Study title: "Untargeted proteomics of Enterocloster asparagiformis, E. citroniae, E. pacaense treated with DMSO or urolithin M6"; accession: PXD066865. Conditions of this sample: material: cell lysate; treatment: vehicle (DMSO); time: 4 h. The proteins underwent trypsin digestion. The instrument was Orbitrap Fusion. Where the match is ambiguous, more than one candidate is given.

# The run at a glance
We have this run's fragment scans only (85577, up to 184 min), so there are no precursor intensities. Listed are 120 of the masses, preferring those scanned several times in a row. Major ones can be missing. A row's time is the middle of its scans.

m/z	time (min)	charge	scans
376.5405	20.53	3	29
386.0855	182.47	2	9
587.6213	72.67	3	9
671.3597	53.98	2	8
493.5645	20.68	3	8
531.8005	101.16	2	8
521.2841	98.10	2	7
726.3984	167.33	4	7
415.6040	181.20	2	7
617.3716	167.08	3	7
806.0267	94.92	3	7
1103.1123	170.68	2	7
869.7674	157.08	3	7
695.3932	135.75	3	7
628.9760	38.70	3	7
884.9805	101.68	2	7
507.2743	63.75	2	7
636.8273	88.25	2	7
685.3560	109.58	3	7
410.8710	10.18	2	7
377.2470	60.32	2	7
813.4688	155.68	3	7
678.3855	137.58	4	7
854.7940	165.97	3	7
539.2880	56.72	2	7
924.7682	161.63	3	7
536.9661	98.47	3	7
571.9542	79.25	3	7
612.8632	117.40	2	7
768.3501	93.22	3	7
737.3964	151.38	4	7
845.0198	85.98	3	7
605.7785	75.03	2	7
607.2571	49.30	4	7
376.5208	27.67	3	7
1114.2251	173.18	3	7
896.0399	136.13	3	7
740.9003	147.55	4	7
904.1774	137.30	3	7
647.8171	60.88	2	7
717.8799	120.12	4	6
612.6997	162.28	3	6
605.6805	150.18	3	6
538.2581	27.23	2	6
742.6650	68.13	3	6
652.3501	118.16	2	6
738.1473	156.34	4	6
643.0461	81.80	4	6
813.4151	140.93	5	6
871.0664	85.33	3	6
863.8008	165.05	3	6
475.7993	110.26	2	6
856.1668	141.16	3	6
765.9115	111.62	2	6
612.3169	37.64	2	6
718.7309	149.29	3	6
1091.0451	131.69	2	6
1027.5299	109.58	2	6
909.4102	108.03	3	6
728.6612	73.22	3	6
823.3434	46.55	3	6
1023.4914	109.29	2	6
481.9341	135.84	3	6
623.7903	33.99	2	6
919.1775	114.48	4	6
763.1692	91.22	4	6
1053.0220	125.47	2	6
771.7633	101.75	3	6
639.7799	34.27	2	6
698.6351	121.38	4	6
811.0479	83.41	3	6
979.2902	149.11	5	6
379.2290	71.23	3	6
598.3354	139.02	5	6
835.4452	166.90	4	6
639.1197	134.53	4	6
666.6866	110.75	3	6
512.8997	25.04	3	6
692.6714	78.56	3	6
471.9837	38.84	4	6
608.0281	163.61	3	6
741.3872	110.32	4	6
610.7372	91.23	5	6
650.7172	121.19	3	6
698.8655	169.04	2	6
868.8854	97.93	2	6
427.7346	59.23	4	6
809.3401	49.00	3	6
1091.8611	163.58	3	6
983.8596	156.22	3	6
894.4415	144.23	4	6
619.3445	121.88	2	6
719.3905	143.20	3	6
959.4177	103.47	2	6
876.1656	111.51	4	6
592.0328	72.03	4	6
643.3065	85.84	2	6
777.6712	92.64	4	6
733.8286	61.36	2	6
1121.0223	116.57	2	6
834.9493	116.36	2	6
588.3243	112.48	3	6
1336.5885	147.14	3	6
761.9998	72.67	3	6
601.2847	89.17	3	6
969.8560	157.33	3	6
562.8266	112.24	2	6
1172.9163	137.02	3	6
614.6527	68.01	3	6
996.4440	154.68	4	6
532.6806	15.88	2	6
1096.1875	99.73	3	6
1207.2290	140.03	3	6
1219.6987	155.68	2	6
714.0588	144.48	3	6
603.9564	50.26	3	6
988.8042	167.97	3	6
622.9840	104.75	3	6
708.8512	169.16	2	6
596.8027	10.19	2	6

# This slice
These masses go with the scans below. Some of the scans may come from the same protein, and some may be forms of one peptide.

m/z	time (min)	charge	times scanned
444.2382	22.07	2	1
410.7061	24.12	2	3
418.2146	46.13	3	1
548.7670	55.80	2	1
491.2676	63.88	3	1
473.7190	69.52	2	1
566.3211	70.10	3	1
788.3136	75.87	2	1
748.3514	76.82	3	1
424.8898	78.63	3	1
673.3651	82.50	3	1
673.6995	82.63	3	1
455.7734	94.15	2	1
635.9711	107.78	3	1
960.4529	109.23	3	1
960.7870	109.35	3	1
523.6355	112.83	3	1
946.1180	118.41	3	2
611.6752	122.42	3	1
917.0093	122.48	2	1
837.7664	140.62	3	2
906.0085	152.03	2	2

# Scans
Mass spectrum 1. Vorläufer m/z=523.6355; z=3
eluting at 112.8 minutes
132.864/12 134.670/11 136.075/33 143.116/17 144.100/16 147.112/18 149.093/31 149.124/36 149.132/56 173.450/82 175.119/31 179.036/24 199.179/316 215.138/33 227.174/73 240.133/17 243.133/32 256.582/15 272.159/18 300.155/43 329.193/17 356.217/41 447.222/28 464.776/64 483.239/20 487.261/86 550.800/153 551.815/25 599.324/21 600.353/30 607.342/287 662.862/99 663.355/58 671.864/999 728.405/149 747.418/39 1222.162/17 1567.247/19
ID: LIELGDRVLQAWR
Reliability: highly likely
From: Galactose-1-phosphate uridylyltransferase (galT, A0ABV2FYI3, Enterocloster citroniae)
Peak annotations:
- y1, 175.12
- a2, 199.18
- int(IE-28), 215.14
- b2, 227.17
- int(IE), 243.13
- int(ELG), 300.16
- b3, 356.22
- y7^2, 464.78
- y9^2, 550.80
- y10^2, 607.34
- y11-18^2, 662.86
- y11-17^2, 663.36
- y11^2, 671.86
- y12^2, 728.41

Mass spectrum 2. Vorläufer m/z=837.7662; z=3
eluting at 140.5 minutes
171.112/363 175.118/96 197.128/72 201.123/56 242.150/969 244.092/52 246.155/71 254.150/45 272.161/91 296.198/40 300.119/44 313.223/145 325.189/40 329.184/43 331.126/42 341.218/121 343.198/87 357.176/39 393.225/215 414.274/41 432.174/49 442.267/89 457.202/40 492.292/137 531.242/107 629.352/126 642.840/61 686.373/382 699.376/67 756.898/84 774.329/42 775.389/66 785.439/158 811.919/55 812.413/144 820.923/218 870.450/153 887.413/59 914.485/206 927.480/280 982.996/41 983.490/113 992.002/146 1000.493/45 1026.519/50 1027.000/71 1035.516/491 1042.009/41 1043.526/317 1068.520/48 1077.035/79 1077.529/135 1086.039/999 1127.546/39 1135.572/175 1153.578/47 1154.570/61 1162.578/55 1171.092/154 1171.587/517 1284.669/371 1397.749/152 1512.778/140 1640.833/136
ID: GIAVTSENVQDILQEEVGHVFAR
Reliability: almost certain
From: Galactose-1-phosphate uridylyltransferase (galT, A0ABV2FYI3, Enterocloster citroniae)
Peak annotations:
- b2, 171.11
- y1, 175.12
- int(VT), 201.12
- b3, 242.15
- int(EN), 244.09
- y2, 246.16
- int(AVT-18), 254.15
- int(AVT), 272.16
- a4, 313.22
- int(SEN), 331.13
- b4, 341.22
- int(QDI), 357.18
- y3, 393.23
- a5, 414.27
- int(TSEN), 432.17
- b5, 442.27
- int(NVQD), 457.20
- y4, 492.29
- y5, 629.35
- y11^2, 642.84
- y6, 686.37
- y12^2, 699.38
- y13^2, 756.90
- y7, 785.44
- y14-18^2, 811.92
- y14-17^2, 812.41
- y14^2, 820.92
- y15^2, 870.45
- y8, 914.49
- y16^2, 927.48
- y17-18^2, 983.00
- y17-17^2, 983.49
- y17^2, 992.00
- y18-17^2, 1027.00
- y18^2, 1035.52
- y9, 1043.53
- y19-18^2, 1077.04
- y19-17^2, 1077.53
- y19^2, 1086.04
- y20^2, 1135.57
- y10-18, 1153.58
- y10-17, 1154.57
- y21-17^2, 1162.58
- y21^2, 1171.09
- y10, 1171.59
- y11, 1284.67
- y12, 1397.75
- y13, 1512.78
- y14, 1640.83

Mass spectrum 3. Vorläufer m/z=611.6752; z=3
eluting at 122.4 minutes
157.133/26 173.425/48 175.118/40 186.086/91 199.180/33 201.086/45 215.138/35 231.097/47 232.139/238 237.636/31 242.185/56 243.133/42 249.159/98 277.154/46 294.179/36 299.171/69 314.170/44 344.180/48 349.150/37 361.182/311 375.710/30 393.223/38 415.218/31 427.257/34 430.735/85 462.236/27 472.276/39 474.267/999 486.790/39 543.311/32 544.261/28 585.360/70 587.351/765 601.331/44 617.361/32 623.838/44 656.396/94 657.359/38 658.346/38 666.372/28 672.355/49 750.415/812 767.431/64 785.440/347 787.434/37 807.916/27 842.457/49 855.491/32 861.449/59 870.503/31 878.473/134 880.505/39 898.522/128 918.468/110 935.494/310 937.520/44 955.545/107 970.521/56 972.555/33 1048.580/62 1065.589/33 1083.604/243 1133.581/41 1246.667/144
ID: LKTELAELGQYIIEGR
Reliability: almost certain
From: Galactose-1-phosphate uridylyltransferase (galT, A0ABV2FYI3, Enterocloster citroniae)
Peak annotations:
- y1, 175.12
- int(GQ), 186.09
- int(AE), 201.09
- int(EL-28), 215.14
- int(TE), 231.10
- y2, 232.14
- y4^2, 237.64
- b2, 242.19
- int(EL), 243.13
- int(YI-28), 249.16
- int(YI), 277.15
- y5^2, 294.18
- int(LGQ), 299.17
- int(ELA), 314.17
- int(TEL), 344.18
- int(GQY), 349.15
- y3, 361.18
- y6^2, 375.71
- b7^2, 393.22
- int(TELA), 415.22
- int(LAEL), 427.26
- y7-18^2, 430.74
- int(LGQY), 462.24
- b4, 472.28
- y4, 474.27
- b5, 585.36
- y5, 587.35
- b11^2, 623.84
- b6, 656.40
- y6, 750.42
- b7-18, 767.43
- b7, 785.44
- y7-17, 861.45
- y7, 878.47
- b8-18, 880.51
- b8, 898.52
- y8-17, 918.47
- y8, 935.49
- b9, 955.55
- y9, 1048.58
- b10-18, 1065.59
- b10, 1083.60
- b11, 1246.67

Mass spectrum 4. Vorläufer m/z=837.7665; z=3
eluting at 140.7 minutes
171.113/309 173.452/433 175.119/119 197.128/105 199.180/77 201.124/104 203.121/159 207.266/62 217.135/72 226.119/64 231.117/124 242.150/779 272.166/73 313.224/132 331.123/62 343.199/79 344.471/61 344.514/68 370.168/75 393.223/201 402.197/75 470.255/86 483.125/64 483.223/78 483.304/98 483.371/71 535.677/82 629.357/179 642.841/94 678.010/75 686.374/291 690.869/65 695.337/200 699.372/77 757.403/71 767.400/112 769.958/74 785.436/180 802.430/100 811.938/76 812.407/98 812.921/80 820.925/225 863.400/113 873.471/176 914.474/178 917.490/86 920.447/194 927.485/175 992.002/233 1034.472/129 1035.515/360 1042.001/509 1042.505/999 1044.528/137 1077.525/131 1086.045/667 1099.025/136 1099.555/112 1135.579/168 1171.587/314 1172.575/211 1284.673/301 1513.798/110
Same precursor as scan 2 and at about the same time. Recurring here: scan 2's y11^2, y12^2, y14^2, y16^2, y17^2, y18^2, y19^2 and y20^2.
ID: GIAVTSENVQDILQEEVGHVFAR
Reliability: almost certain
From: Galactose-1-phosphate uridylyltransferase (galT, A0ABV2FYI3, Enterocloster citroniae)
Peak annotations:
- b2, 171.11
- y1, 175.12
- int(VT), 201.12
- b3, 242.15
- int(SEN), 331.12
- y3, 393.22
- y5, 629.36
- y11^2, 642.84
- y6, 686.37
- y12-17^2, 690.87
- y12^2, 699.37
- y7, 785.44
- y14-17^2, 812.41
- y14^2, 820.93
- y8, 914.47
- y16^2, 927.49
- y17^2, 992.00
- y18^2, 1035.52
- y19-17^2, 1077.53
- y19^2, 1086.05
- y20^2, 1135.58
- y10, 1171.59
- y11, 1284.67

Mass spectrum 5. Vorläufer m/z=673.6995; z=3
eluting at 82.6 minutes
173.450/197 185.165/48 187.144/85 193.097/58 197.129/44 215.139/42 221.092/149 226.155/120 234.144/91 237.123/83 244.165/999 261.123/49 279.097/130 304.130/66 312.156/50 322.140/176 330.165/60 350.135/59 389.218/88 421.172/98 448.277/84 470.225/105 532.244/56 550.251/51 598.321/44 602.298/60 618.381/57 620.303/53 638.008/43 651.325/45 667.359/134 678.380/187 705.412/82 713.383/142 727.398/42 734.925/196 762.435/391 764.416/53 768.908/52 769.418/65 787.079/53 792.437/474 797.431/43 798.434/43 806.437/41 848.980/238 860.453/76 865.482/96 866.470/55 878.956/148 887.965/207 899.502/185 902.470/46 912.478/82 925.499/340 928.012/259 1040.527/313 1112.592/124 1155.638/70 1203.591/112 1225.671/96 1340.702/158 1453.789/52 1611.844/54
ID: YGTLDITVNLSKPEKDPK selected as M+1
Reliability: almost certain
From: Galactose-1-phosphate uridylyltransferase (galT, A0ABV2FYI3, Enterocloster citroniae)
Peak annotations:
- int(TL-28), 187.14
- a2, 193.10
- int(TL-18), 197.13
- int(TL), 215.14
- b2, 221.09
- y2-18, 226.16
- y2, 244.17
- b3-18, 304.13
- int(TLD-18), 312.16
- b3, 322.14
- int(TLD), 330.17
- int(PEKD), 470.23
- b5-18, 532.24
- b5, 550.25
- y5-18, 598.32
- precursor-18^3, 667.36
- y12^2, 678.38
- y6, 713.38
- y13^2, 734.93
- y14^2, 792.44
- y15^2, 848.98
- b16-18^2, 878.96
- b16^2, 887.97
- y16^2, 899.50
- y17^2, 928.01
- y10, 1155.64

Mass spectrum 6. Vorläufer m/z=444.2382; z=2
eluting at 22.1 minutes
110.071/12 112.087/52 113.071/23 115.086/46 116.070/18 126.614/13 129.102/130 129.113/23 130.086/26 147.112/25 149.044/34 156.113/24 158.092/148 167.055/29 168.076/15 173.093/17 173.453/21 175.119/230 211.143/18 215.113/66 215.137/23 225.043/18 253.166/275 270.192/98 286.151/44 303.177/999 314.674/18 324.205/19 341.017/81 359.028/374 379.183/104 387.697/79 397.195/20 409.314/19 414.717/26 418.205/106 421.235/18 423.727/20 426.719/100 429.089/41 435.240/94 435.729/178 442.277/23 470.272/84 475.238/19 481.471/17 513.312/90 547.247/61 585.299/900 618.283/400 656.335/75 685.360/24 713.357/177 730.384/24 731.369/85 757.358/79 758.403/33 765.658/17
ID: LRAEDAGR
Reliability: almost certain
From: a variant or close relative of Galactose-1-phosphate uridylyltransferase (galT, A0ABV2FYI3, Enterocloster citroniae)
Peak annotations:
- imm(R-17), 112.09
- imm(R), 129.11
- y1-17, 158.09
- y1, 175.12
- y2-17, 215.11
- b2-17, 253.17
- b2, 270.19
- y3-17, 286.15
- y3, 303.18
- b3-17, 324.21
- y7-17^2, 379.18
- y7^2, 387.70
- y4, 418.21
- precursor-17^2, 435.73
- a4, 442.28
- b4, 470.27
- y5, 547.25
- b5, 585.30
- y6, 618.28
- b6, 656.34
- a7, 685.36
- b7, 713.36
- y7-17, 757.36

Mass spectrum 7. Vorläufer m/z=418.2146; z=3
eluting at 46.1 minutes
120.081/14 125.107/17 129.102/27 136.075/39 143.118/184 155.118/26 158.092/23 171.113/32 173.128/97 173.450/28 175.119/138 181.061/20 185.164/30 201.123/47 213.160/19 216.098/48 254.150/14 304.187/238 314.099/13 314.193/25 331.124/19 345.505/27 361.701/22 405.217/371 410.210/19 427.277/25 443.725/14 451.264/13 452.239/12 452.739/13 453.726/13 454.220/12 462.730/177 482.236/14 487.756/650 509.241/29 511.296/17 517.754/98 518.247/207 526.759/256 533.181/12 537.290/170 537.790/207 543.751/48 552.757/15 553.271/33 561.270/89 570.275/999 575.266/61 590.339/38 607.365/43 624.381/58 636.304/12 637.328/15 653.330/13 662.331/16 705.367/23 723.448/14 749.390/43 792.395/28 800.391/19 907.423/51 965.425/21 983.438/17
ID: LSQDSDYIRR
Reliability: almost certain
From: Galactose-1-phosphate uridylyltransferase (galT, A0ABV2FYI3, Enterocloster citroniae)
Peak annotations:
- imm(Y), 136.08
- y1-17, 158.09
- a2, 173.13
- y1, 175.12
- b2, 201.12
- int(SQ), 216.10
- y4^2, 304.19
- y2-17, 314.19
- int(SQD), 331.12
- y5^2, 361.70
- y6^2, 405.22
- y3-17, 427.28
- y7-18^2, 453.73
- y7-17^2, 454.22
- y7^2, 462.73
- y8-18^2, 517.75
- y8-17^2, 518.25
- y8^2, 526.76
- y9-18^2, 561.27
- y9^2, 570.28
- y4-17, 590.34
- y4, 607.37
- y5-17, 705.37
- y6-17, 792.40
- y7-17, 907.42

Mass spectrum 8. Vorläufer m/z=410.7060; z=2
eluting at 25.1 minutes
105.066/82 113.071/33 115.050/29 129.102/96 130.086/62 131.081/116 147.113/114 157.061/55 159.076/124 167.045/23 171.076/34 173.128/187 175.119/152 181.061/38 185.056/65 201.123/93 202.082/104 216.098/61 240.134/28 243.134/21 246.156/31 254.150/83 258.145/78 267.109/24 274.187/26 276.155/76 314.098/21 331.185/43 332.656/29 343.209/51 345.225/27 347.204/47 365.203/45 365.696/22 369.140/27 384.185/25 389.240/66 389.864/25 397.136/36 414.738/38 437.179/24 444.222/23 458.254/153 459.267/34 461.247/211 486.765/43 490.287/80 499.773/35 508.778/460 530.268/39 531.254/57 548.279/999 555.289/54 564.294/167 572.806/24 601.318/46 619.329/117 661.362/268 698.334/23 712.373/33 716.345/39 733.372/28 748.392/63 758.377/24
ID: SNETLEK
Reliability: almost certain
From: a variant or close relative of Galactose-1-phosphate uridylyltransferase (galT, A0ABV2FYI3, Enterocloster citroniae)
Peak annotations:
- y1-18, 129.10
- y1-17, 130.09
- y1, 147.11
- b2-17, 185.06
- b2, 202.08
- y2-18, 258.15
- y2, 276.16
- b3-17, 314.10
- y3, 389.24
- y4, 490.29
- y5-18, 601.32
- y5, 619.33
- y6-17, 716.35
- y6, 733.37
Likely co-fragmented peptide: ASISNTAR (2+), giving b2 159.08, y1 175.12, y2 246.16, y3 347.20, y4 461.25, y5 548.28, y6 661.36, y7 748.39

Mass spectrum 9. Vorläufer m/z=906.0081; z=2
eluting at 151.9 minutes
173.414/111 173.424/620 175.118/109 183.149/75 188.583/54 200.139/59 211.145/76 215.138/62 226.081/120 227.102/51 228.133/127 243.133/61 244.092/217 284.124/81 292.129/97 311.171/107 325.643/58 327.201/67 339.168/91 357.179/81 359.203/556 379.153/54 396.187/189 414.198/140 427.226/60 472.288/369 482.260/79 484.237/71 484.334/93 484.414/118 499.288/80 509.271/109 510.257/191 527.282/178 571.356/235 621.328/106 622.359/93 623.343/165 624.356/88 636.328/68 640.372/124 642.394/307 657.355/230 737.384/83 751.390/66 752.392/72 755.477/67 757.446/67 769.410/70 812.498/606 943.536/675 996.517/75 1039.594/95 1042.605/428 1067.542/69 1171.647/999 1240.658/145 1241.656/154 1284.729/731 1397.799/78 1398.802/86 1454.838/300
ID: ENIGLIEVMGLAVLPSR
Reliability: almost certain
From: Galactose-1-phosphate uridylyltransferase (galT, A0ABV2FYI3, Enterocloster citroniae)
Peak annotations:
- y1, 175.12
- int(LP-28), 183.15
- int(NI-28), 200.14
- int(LP), 211.15
- int(IE-28), 215.14
- b2-18, 226.08
- int(NI), 228.13
- int(IE), 243.13
- b2, 244.09
- b3-18, 339.17
- b3, 357.18
- y3, 359.20
- b4-18, 396.19
- b4, 414.20
- y4, 472.29
- a5, 499.29
- b5-18, 509.27
- b5-17, 510.26
- b5, 527.28
- y5, 571.36
- b6-18, 622.36
- b6-17, 623.34
- b6, 640.37
- y6, 642.39
- b7-18, 751.39
- y7, 755.48
- b7, 769.41
- y8, 812.50
- y9, 943.54
- y10, 1042.61
- y11, 1171.65
- b12, 1240.66
- b12 iso1, 1241.66
- y12, 1284.73
- y14, 1454.84

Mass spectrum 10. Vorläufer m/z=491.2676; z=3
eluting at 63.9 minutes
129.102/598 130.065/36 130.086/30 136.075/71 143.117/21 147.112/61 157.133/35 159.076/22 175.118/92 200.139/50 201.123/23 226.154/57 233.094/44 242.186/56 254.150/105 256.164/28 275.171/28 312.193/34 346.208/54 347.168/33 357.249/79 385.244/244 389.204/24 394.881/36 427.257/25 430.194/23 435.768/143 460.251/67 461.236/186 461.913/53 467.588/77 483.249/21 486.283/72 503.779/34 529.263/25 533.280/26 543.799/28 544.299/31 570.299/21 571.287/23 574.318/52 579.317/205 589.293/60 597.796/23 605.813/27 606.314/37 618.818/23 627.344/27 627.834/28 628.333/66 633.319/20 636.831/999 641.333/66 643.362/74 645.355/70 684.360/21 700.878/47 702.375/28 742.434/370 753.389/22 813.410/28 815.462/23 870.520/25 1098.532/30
ID: AKDADRLIELGDR
Reliability: almost certain
From: Galactose-1-phosphate uridylyltransferase (galT, A0ABV2FYI3, Enterocloster citroniae)
Peak annotations:
- y1, 175.12
- b2, 200.14
- y3, 347.17
- int(KDAD), 430.19
- y4, 460.25
- y12^3, 467.59
- y8^2, 486.28
- y9^2, 543.80
- y9^2 iso1, 544.30
- y5-18, 571.29
- y10^2, 579.32
- y5, 589.29
- y11^2, 636.83
- y6-18, 684.36
- y12^2, 700.88
- y6, 702.38
- b7-17, 753.39
- y7, 815.46

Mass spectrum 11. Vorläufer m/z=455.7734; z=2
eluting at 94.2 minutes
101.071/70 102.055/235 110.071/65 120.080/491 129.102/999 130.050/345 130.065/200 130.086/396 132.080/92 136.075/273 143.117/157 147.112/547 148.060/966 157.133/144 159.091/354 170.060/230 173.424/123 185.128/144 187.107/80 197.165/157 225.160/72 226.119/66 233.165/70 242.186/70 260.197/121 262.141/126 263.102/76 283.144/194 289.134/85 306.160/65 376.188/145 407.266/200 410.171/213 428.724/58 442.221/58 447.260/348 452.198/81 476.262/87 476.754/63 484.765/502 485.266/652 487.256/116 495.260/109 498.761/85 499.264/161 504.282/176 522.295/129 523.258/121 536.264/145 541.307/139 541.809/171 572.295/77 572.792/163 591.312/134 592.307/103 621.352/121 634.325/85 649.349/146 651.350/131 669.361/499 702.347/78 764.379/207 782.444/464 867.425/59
ID: KLFDFIK
Reliability: almost certain
From: Galactose-1-phosphate uridylyltransferase (galT, A0ABV2FYI3, Enterocloster citroniae)
Peak annotations:
- imm(F), 120.08
- y1-18, 129.10
- y1-17, 130.09
- y1, 147.11
- b2-17, 225.16
- b2, 242.19
- y2, 260.20
- int(LFD), 376.19
- y3, 407.27
- int(FDF), 410.17
- precursor-17^2, 447.26
- b4-17, 487.26
- b4, 504.28
- y4, 522.30
- int(LFDF), 523.26
- b5-17, 634.33
- b5, 651.35
- y5, 669.36
- y6, 782.44

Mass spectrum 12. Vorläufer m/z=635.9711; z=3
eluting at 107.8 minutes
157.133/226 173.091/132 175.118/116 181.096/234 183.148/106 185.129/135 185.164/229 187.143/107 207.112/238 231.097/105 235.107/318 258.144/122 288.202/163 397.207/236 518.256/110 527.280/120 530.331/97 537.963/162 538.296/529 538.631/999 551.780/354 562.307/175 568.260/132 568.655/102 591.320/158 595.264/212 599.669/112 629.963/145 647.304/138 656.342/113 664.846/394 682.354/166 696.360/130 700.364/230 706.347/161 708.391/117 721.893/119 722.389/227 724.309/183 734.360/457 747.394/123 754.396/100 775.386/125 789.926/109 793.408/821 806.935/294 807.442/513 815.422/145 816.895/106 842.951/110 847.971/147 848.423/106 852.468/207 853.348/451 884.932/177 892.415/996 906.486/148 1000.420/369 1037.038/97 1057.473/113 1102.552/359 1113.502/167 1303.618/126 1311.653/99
ID: HGDWVEEFLPKYEEK
Reliability: almost certain
From: Galactose-1-phosphate uridylyltransferase (galT, A0ABV2FYI3, Enterocloster citroniae)
Peak annotations:
- y2-18, 258.14
- y6^2, 397.21
- y8^2, 527.28
- y4, 568.26
- b5, 595.26
- precursor-18^3, 629.96
- int(PKYEE), 647.30
- y5, 696.36
- b6, 724.31
- y6-18, 775.39
- y6, 793.41
- b7, 853.35
- y14^2, 884.93
- y7, 906.49
- b8, 1000.42
- b9, 1113.50
- y10, 1311.65

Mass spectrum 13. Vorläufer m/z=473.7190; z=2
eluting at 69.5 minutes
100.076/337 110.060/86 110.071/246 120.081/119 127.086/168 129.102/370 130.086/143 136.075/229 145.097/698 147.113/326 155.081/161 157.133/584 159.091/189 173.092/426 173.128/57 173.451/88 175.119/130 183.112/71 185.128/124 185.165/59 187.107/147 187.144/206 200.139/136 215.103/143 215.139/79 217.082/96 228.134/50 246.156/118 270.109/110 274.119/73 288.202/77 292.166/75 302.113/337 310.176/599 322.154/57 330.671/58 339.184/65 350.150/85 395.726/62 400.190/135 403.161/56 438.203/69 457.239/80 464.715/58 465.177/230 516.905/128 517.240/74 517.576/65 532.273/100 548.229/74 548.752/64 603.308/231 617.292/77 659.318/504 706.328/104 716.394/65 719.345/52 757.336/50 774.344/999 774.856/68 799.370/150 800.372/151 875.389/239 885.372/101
ID: ATDWYYK
Reliability: almost certain
From: Galactose-1-phosphate uridylyltransferase (galT, A0ABV2FYI3, Enterocloster citroniae) (or a close relative)
Peak annotations:
- y1-18, 129.10
- y1-17, 130.09
- imm(Y), 136.08
- a2, 145.10
- y1, 147.11
- b2-18, 155.08
- imm(W), 159.09
- b2, 173.09
- int(TD), 217.08
- b3-18, 270.11
- int(DW-28), 274.12
- y2-18, 292.17
- int(DW), 302.11
- y2, 310.18
- int(WY-28), 322.15
- int(WY), 350.15
- int(TDW), 403.16
- y6^2, 438.20
- precursor-18^2, 464.72
- int(DWY), 465.18
- y4, 659.32
- y5, 774.34
- y6, 875.39

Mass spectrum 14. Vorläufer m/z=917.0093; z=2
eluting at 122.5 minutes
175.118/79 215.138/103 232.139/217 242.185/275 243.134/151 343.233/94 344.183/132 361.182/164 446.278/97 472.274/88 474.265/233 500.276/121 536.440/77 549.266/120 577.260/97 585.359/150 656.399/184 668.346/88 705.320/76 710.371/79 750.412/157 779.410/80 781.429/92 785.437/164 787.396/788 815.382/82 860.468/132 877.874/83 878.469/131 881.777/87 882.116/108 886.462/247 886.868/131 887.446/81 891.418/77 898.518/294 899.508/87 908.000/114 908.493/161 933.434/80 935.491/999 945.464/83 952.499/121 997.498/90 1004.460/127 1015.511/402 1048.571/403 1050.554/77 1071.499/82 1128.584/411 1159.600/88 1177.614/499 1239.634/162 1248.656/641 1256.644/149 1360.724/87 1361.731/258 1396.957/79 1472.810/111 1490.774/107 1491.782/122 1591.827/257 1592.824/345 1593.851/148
The same neutral mass as scan 3, at another charge and at about the same time. Recurring here: scan 3's y1, y2, y3, y4, y6, y7, y8 and y9.
ID: LKTELAELGQYIIEGR
Reliability: almost certain
From: Galactose-1-phosphate uridylyltransferase (galT, A0ABV2FYI3, Enterocloster citroniae)
Peak annotations:
- y1, 175.12
- int(EL-28), 215.14
- y2, 232.14
- b2, 242.19
- int(EL), 243.13
- b3, 343.23
- int(TEL), 344.18
- y3, 361.18
- b4, 472.27
- y4, 474.27
- b5, 585.36
- b6, 656.40
- y6, 750.41
- b7, 785.44
- y15^2, 860.47
- y7, 878.47
- b8, 898.52
- precursor-18^2, 908.00
- precursor-17^2, 908.49
- y8, 935.49
- y9, 1048.57
- y10-18, 1159.60
- y10, 1177.61
- y11, 1248.66
- y12, 1361.73
- y13, 1490.77
- y13 iso1, 1491.78
- y14, 1591.83
- y14 iso1, 1592.82

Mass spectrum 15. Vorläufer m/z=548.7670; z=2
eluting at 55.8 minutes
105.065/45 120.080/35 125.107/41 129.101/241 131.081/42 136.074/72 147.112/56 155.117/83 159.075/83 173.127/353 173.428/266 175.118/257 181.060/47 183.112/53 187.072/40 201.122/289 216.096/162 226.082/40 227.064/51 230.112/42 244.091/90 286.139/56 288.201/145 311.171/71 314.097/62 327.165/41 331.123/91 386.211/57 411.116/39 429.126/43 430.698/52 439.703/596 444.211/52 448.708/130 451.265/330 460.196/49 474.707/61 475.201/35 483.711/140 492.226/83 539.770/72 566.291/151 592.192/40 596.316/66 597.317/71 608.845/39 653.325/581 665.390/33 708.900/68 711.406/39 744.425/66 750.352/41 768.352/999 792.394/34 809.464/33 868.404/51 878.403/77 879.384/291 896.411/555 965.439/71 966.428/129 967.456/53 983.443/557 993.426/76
Compared with scan 7, the neutral mass is about 156.10 Da lighter. Shared peaks include scan 7's b2 and y1. Moved by the same mass, divided by the ion's charge: scan 7's y4 to 451.27 (y3 here), y6^2 to 327.17 (y5^2 here), y8^2 to 448.71 (y7^2 here), y9^2 to 492.23 (y8^2 here).
ID: LSQDSDYIR
Reliability: almost certain
From: Galactose-1-phosphate uridylyltransferase (galT, A0ABV2FYI3, Enterocloster citroniae)
Peak annotations:
- imm(Y), 136.07
- a2, 173.13
- y1, 175.12
- b2-18, 183.11
- b2, 201.12
- int(SQ), 216.10
- int(QD), 244.09
- y2, 288.20
- b3-18, 311.17
- y5^2, 327.17
- int(SQD), 331.12
- y7-18^2, 439.70
- b4, 444.21
- y7^2, 448.71
- y3, 451.27
- y8-17^2, 483.71
- y8^2, 492.23
- y4, 566.29
- y5, 653.33
- y6, 768.35
- y7-18, 878.40
- y7-17, 879.38
- y7, 896.41
- y8-18, 965.44
- y8, 983.44

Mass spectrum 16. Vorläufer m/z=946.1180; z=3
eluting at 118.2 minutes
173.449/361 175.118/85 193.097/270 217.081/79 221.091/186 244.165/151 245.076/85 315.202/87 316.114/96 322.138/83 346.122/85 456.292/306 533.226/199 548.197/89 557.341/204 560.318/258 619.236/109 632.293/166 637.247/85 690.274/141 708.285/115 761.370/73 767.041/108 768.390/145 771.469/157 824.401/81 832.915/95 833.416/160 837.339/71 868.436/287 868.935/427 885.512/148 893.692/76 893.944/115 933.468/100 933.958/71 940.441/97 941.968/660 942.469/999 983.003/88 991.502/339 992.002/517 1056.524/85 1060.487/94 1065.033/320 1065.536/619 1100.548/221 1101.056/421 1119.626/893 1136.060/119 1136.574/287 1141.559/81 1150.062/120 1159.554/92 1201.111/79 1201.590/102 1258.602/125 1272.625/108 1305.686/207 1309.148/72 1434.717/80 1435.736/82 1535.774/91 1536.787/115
ID: GYTDEAAFVFAETEGEPHNTITPIAR
Reliability: almost certain
From: a variant or close relative of Galactose-1-phosphate uridylyltransferase (galT, A0ABV2FYI3, Enterocloster citroniae)
Peak annotations:
- y1, 175.12
- a2, 193.10
- int(TD), 217.08
- b2, 221.09
- int(DE), 245.08
- int(DEA), 316.11
- b3, 322.14
- int(TDE), 346.12
- y4, 456.29
- b5-18, 548.20
- y5, 557.34
- y10^2, 560.32
- b6-18, 619.24
- b6, 637.25
- b7-18, 690.27
- b7, 708.29
- y14^2, 768.39
- y7, 771.47
- y15-17^2, 824.40
- y15^2, 832.92
- y15^2 iso1, 833.42
- b8-18, 837.34
- y16^2, 868.44
- y16^2 iso1, 868.94
- y8, 885.51
- precursor-17^3, 940.44
- y17^2, 941.97
- y17^2 iso1, 942.47
- y18^2, 991.50
- y18^2 iso1, 992.00
- y19-17^2, 1056.52
- y19^2, 1065.03
- y19^2 iso1, 1065.54
- y20^2, 1100.55
- y20^2 iso1, 1101.06
- y10, 1119.63
- y21^2, 1136.06
- y12, 1305.69
- y13, 1434.72
- y14, 1535.77
- y14 iso1, 1536.79

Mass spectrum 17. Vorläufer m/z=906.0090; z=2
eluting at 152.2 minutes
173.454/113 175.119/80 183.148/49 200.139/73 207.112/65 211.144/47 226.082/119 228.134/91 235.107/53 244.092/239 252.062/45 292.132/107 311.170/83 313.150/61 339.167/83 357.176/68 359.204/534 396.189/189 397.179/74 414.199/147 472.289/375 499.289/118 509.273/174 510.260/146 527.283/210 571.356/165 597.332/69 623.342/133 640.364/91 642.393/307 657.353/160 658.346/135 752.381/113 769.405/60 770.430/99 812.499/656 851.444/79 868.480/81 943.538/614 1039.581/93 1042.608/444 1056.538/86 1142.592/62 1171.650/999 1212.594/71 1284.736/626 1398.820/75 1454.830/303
The same precursor as scan 9 and at about the same time. The peaks in common include that scan's y5, y6, y8, y9, y10, y11, y12 and y14.
ID: ENIGLIEVMGLAVLPSR
Reliability: almost certain
From: Galactose-1-phosphate uridylyltransferase (galT, A0ABV2FYI3, Enterocloster citroniae)
Peak annotations:
- y1, 175.12
- int(LP-28), 183.15
- int(NI-28), 200.14
- int(LP), 211.14
- b2-18, 226.08
- int(NI), 228.13
- b2, 244.09
- b3-18, 339.17
- b3, 357.18
- y3, 359.20
- b4-18, 396.19
- b4, 414.20
- y4, 472.29
- a5, 499.29
- b5-18, 509.27
- b5-17, 510.26
- b5, 527.28
- y5, 571.36
- b6-17, 623.34
- b6, 640.36
- y6, 642.39
- b7-17, 752.38
- b7, 769.41
- y8, 812.50
- b8-17, 851.44
- b8, 868.48
- y9, 943.54
- y10, 1042.61
- b10, 1056.54
- y11, 1171.65
- y12, 1284.74
- y14, 1454.83

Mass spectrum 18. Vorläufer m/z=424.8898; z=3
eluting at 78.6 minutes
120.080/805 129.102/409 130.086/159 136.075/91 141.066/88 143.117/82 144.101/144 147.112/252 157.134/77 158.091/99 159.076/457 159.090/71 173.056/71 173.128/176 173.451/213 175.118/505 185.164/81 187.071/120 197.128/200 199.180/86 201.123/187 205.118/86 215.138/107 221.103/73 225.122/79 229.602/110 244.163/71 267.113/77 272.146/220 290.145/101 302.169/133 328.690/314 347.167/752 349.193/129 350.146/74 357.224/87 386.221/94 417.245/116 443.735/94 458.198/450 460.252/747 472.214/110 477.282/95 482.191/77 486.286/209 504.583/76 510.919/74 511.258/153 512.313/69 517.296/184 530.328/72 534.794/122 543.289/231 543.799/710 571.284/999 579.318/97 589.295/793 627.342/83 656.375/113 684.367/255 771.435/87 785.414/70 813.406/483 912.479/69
Against scan 10, the neutral mass is about 199.13 Da lighter. Shared peaks include scan 10's y1, y3, y4, y5, y8^2, y9^2 and y10^2.
ID: DADRLIELGDR
Reliability: almost certain
From: Galactose-1-phosphate uridylyltransferase (galT, A0ABV2FYI3, Enterocloster citroniae)
Peak annotations:
- y1-17, 158.09
- a2, 159.08
- int(GD), 173.06
- y1, 175.12
- b2, 187.07
- b4^2, 229.60
- y2, 290.15
- y3, 347.17
- b4, 458.20
- y4, 460.25
- y8-18^2, 477.28
- y8^2, 486.29
- y9-18^2, 534.79
- a5, 543.29
- y9^2, 543.80
- b5, 571.28
- y10^2, 579.32
- y5, 589.30
- a6, 656.38
- b6, 684.37
- a7, 785.41
- b7, 813.41

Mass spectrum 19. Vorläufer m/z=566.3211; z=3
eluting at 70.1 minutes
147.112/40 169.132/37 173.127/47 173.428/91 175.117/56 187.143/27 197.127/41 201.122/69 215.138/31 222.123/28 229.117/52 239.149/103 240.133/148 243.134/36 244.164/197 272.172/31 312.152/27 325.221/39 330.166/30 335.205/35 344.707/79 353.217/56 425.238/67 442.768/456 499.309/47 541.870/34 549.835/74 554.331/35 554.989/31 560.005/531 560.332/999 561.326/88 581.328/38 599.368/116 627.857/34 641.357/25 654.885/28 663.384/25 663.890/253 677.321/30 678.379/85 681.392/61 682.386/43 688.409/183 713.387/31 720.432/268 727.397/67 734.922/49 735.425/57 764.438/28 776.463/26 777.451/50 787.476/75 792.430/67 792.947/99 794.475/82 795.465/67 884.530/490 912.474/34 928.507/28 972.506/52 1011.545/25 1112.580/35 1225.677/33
ID: LDITVNLSKPEKDPK
Reliability: highly likely
From: Galactose-1-phosphate uridylyltransferase (galT, A0ABV2FYI3, Enterocloster citroniae)
Peak annotations:
- y1, 147.11
- a2, 201.12
- b2, 229.12
- y2, 244.16
- b4-18, 425.24
- y11^2, 627.86
- y12^2, 678.38
- y6, 713.39
- b13^2, 727.40
- y13^2, 734.92
- y13^2 iso1, 735.43
- y14^2, 792.43
- y8, 928.51

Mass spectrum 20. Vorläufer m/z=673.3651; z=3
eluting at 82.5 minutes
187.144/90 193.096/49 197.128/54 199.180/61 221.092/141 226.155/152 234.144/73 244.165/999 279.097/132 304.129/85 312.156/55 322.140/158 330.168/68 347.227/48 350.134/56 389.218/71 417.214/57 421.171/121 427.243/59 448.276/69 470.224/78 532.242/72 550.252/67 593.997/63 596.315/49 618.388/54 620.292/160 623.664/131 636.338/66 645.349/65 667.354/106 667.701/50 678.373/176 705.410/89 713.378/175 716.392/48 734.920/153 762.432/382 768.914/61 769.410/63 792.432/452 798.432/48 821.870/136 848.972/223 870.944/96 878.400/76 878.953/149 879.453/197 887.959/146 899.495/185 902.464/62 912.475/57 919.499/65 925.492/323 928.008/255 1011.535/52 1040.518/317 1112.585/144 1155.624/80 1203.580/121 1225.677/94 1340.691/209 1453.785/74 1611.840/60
Against scan 19, the neutral mass is about 321.13 Da heavier. The peaks in common include that scan's y2, y6, y12^2, y13^2 and y14^2. Shifted by that mass, divided by the ion's charge: scan 19's b2 to 550.25 (b5 here), b13^2 to 887.96 (b16^2 here).
ID: YGTLDITVNLSKPEKDPK
Reliability: almost certain
From: Galactose-1-phosphate uridylyltransferase (galT, A0ABV2FYI3, Enterocloster citroniae)
Peak annotations:
- a2, 193.10
- b2, 221.09
- y2-18, 226.16
- y2, 244.17
- b3-18, 304.13
- b3, 322.14
- b4-18, 417.21
- int(PEKD), 470.22
- b5-18, 532.24
- b5, 550.25
- precursor-18^3, 667.35
- y12^2, 678.37
- y6, 713.38
- y13^2, 734.92
- y14^2, 792.43
- y15^2, 848.97
- b16-18^2, 878.95
- b16-17^2, 879.45
- b16^2, 887.96
- y16^2, 899.50
- y17-17^2, 919.50
- y17^2, 928.01
- y10, 1155.62

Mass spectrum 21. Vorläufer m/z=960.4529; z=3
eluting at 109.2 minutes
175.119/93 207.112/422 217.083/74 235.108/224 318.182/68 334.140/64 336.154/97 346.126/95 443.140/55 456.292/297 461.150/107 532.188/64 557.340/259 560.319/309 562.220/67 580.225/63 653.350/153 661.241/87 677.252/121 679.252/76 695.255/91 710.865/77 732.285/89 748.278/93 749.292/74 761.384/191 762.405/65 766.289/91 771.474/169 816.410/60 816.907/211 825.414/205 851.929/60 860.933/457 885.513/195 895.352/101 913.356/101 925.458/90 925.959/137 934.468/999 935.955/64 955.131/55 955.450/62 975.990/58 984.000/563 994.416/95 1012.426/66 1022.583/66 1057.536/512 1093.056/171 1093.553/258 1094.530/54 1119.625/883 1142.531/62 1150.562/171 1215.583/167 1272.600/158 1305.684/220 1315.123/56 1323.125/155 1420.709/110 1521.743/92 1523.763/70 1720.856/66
ID: AYTDEDAFVFAQTDGEPHNTITPIAR
Reliability: almost certain
From: Galactose-1-phosphate uridylyltransferase (galT, A0ABV2FYI3, Enterocloster citroniae)
Peak annotations:
- y1, 175.12
- a2, 207.11
- int(TD), 217.08
- b2, 235.11
- int(AFV), 318.18
- int(DAF), 334.14
- b3, 336.15
- int(TDE), 346.13
- y4, 456.29
- int(TDED), 461.15
- y5, 557.34
- y10^2, 560.32
- b5-18, 562.22
- b5, 580.23
- y12^2, 653.35
- b6, 695.26
- y13^2, 710.87
- b7-18, 748.28
- y14^2, 761.38
- b7, 766.29
- y7, 771.47
- y15-18^2, 816.41
- y15-17^2, 816.91
- y15^2, 825.41
- y16-18^2, 851.93
- y16^2, 860.93
- y8, 885.51
- b8-18, 895.35
- b8, 913.36
- y17-18^2, 925.46
- y17-17^2, 925.96
- y17^2, 934.47
- y18^2, 984.00
- b9-18, 994.42
- b9, 1012.43
- y9, 1022.58
- y19^2, 1057.54
- y20^2, 1093.06
- y20^2 iso1, 1093.55
- y10, 1119.63
- y21^2, 1150.56
- y23^2, 1272.60
- y12, 1305.68
- y24^2, 1323.13
- y13, 1420.71
- y16, 1720.86

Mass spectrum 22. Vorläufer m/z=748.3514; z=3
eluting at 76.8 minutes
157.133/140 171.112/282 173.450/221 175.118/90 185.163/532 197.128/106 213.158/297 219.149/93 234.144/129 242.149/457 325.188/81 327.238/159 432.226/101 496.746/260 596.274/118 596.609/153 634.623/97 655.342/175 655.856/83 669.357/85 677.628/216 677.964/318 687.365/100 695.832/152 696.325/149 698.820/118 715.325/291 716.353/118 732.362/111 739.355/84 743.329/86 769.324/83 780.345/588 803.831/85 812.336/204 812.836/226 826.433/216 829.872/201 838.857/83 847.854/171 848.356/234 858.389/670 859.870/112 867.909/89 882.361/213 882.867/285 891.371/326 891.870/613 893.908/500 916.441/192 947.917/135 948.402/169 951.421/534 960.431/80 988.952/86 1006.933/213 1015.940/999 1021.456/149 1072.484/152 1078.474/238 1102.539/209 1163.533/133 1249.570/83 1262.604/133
ID: VLEDAGVYKC[+58.0055]DEAGREAFGR
Reliability: highly likely
From: a variant or close relative of Galactose-1-phosphate uridylyltransferase (galT, A0ABV2FYI3, Enterocloster citroniae)
Peak annotations:
- y1, 175.12
- a2, 185.16
- b2, 213.16
- y8^2, 432.23
- y9^2, 496.75
- y18^3, 677.63
- y18^3 iso1, 677.96
- y12^2, 698.82
- y19^3, 715.33
- y13^2, 780.35
- y14^2, 829.87
- y15^2, 858.39
- y16^2, 893.91
- y17^2, 951.42
- y18-18^2, 1006.93
- y18^2, 1015.94
- y19^2, 1072.48

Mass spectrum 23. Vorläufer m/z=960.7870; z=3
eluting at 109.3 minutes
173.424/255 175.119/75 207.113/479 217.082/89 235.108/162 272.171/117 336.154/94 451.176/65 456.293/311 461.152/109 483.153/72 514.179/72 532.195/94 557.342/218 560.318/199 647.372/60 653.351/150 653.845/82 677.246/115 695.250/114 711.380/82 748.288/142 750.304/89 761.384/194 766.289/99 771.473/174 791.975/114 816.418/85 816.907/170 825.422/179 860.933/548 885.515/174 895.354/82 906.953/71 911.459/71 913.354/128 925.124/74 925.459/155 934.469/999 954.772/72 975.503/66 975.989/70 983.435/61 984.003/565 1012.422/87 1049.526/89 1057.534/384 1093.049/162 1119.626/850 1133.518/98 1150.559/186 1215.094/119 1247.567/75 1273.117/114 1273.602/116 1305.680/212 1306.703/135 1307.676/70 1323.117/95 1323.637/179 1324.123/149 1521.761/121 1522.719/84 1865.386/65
ID: AYTDEDAFVFAQTDGEPHNTITPIAR selected as M+1
Reliability: almost certain
From: Galactose-1-phosphate uridylyltransferase (galT, A0ABV2FYI3, Enterocloster citroniae)
Peak annotations:
- y1, 175.12
- a2, 207.11
- int(TD), 217.08
- b2, 235.11
- b3, 336.15
- b4, 451.18
- y4, 456.29
- int(TDED), 461.15
- y5, 557.34
- y10^2, 560.32
- y12^2, 653.35
- b6-18, 677.25
- b6, 695.25
- b7-18, 748.29
- y14^2, 761.38
- b7, 766.29
- y7, 771.47
- y15-18^2, 816.42
- y15-17^2, 816.91
- y15^2, 825.42
- y16^2, 860.93
- y8, 885.52
- b8-18, 895.35
- b8, 913.35
- y17-18^2, 925.46
- y17^2, 934.47
- precursor-17^3, 954.77
- y18-17^2, 975.50
- y18^2, 984.00
- b9, 1012.42
- y19^2, 1057.53
- y20^2, 1093.05
- y10, 1119.63
- y21^2, 1150.56
- y22^2, 1215.09
- y12, 1305.68
- y24^2, 1323.12
- y14, 1521.76

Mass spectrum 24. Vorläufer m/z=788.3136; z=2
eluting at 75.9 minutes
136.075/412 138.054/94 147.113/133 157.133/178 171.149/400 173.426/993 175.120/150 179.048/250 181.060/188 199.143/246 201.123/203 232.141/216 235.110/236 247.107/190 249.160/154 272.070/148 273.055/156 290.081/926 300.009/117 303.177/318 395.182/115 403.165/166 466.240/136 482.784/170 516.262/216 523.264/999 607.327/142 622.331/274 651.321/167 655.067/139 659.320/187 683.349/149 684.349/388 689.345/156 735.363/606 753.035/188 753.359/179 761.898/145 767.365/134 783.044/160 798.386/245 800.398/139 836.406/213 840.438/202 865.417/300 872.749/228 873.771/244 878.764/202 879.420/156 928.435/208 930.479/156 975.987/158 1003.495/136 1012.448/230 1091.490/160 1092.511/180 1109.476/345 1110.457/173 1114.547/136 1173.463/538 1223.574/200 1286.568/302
ID: C[+58.0055]QLC[+58.0055]M[+15.9949]ENVGYAGR
Reliability: highly likely
From: Galactose-1-phosphate uridylyltransferase (galT, A0ABV2FYI3, Enterocloster citroniae)
Peak annotations:
- imm(Y), 136.08
- y1, 175.12
- y2, 232.14
- b2-18, 272.07
- b2-17, 273.06
- b2, 290.08
- y3, 303.18
- b3, 403.17
- y4, 466.24
- y5, 523.26
- y6, 622.33
- y8, 865.42
- y9, 1012.45
- y10-64, 1109.48
- y10, 1173.46

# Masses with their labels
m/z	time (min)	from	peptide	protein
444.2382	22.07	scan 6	LRAEDAGR	a variant or close relative of galT
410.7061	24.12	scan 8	SNETLEK	a variant or close relative of galT
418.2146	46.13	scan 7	LSQDSDYIRR	galT
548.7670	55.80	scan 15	LSQDSDYIR	galT
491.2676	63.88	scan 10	AKDADRLIELGDR	galT
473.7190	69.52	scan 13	ATDWYYK	galT (or a close relative)
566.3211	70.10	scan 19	LDITVNLSKPEKDPK	galT
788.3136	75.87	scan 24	C[+58.0055]QLC[+58.0055]M[+15.9949]ENVGYAGR	galT
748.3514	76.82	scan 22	VLEDAGVYKC[+58.0055]DEAGREAFGR	a variant or close relative of galT
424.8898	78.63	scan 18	DADRLIELGDR	galT
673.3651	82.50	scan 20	YGTLDITVNLSKPEKDPK	galT
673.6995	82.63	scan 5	YGTLDITVNLSKPEKDPK selected as M+1	galT
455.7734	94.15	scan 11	KLFDFIK	galT
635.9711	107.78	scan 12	HGDWVEEFLPKYEEK	galT
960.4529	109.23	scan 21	AYTDEDAFVFAQTDGEPHNTITPIAR	galT
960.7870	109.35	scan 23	AYTDEDAFVFAQTDGEPHNTITPIAR selected as M+1	galT
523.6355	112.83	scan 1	LIELGDRVLQAWR	galT
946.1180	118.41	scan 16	GYTDEAAFVFAETEGEPHNTITPIAR	a variant or close relative of galT
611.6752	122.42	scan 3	LKTELAELGQYIIEGR	galT
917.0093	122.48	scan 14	LKTELAELGQYIIEGR	galT
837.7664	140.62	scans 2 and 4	GIAVTSENVQDILQEEVGHVFAR	galT
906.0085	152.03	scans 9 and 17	ENIGLIEVMGLAVLPSR	galT

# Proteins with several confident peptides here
- Scans 1, 2, 3, 4, 5, 6, 7, 8, 9, 10, 11, 12, 13, 14, 15, 16, 17, 18, 19, 20, 21, 22, 23 and 24: 19 peptides of Galactose-1-phosphate uridylyltransferase (galT, A0ABV2FYI3, Enterocloster citroniae) or of its close relatives.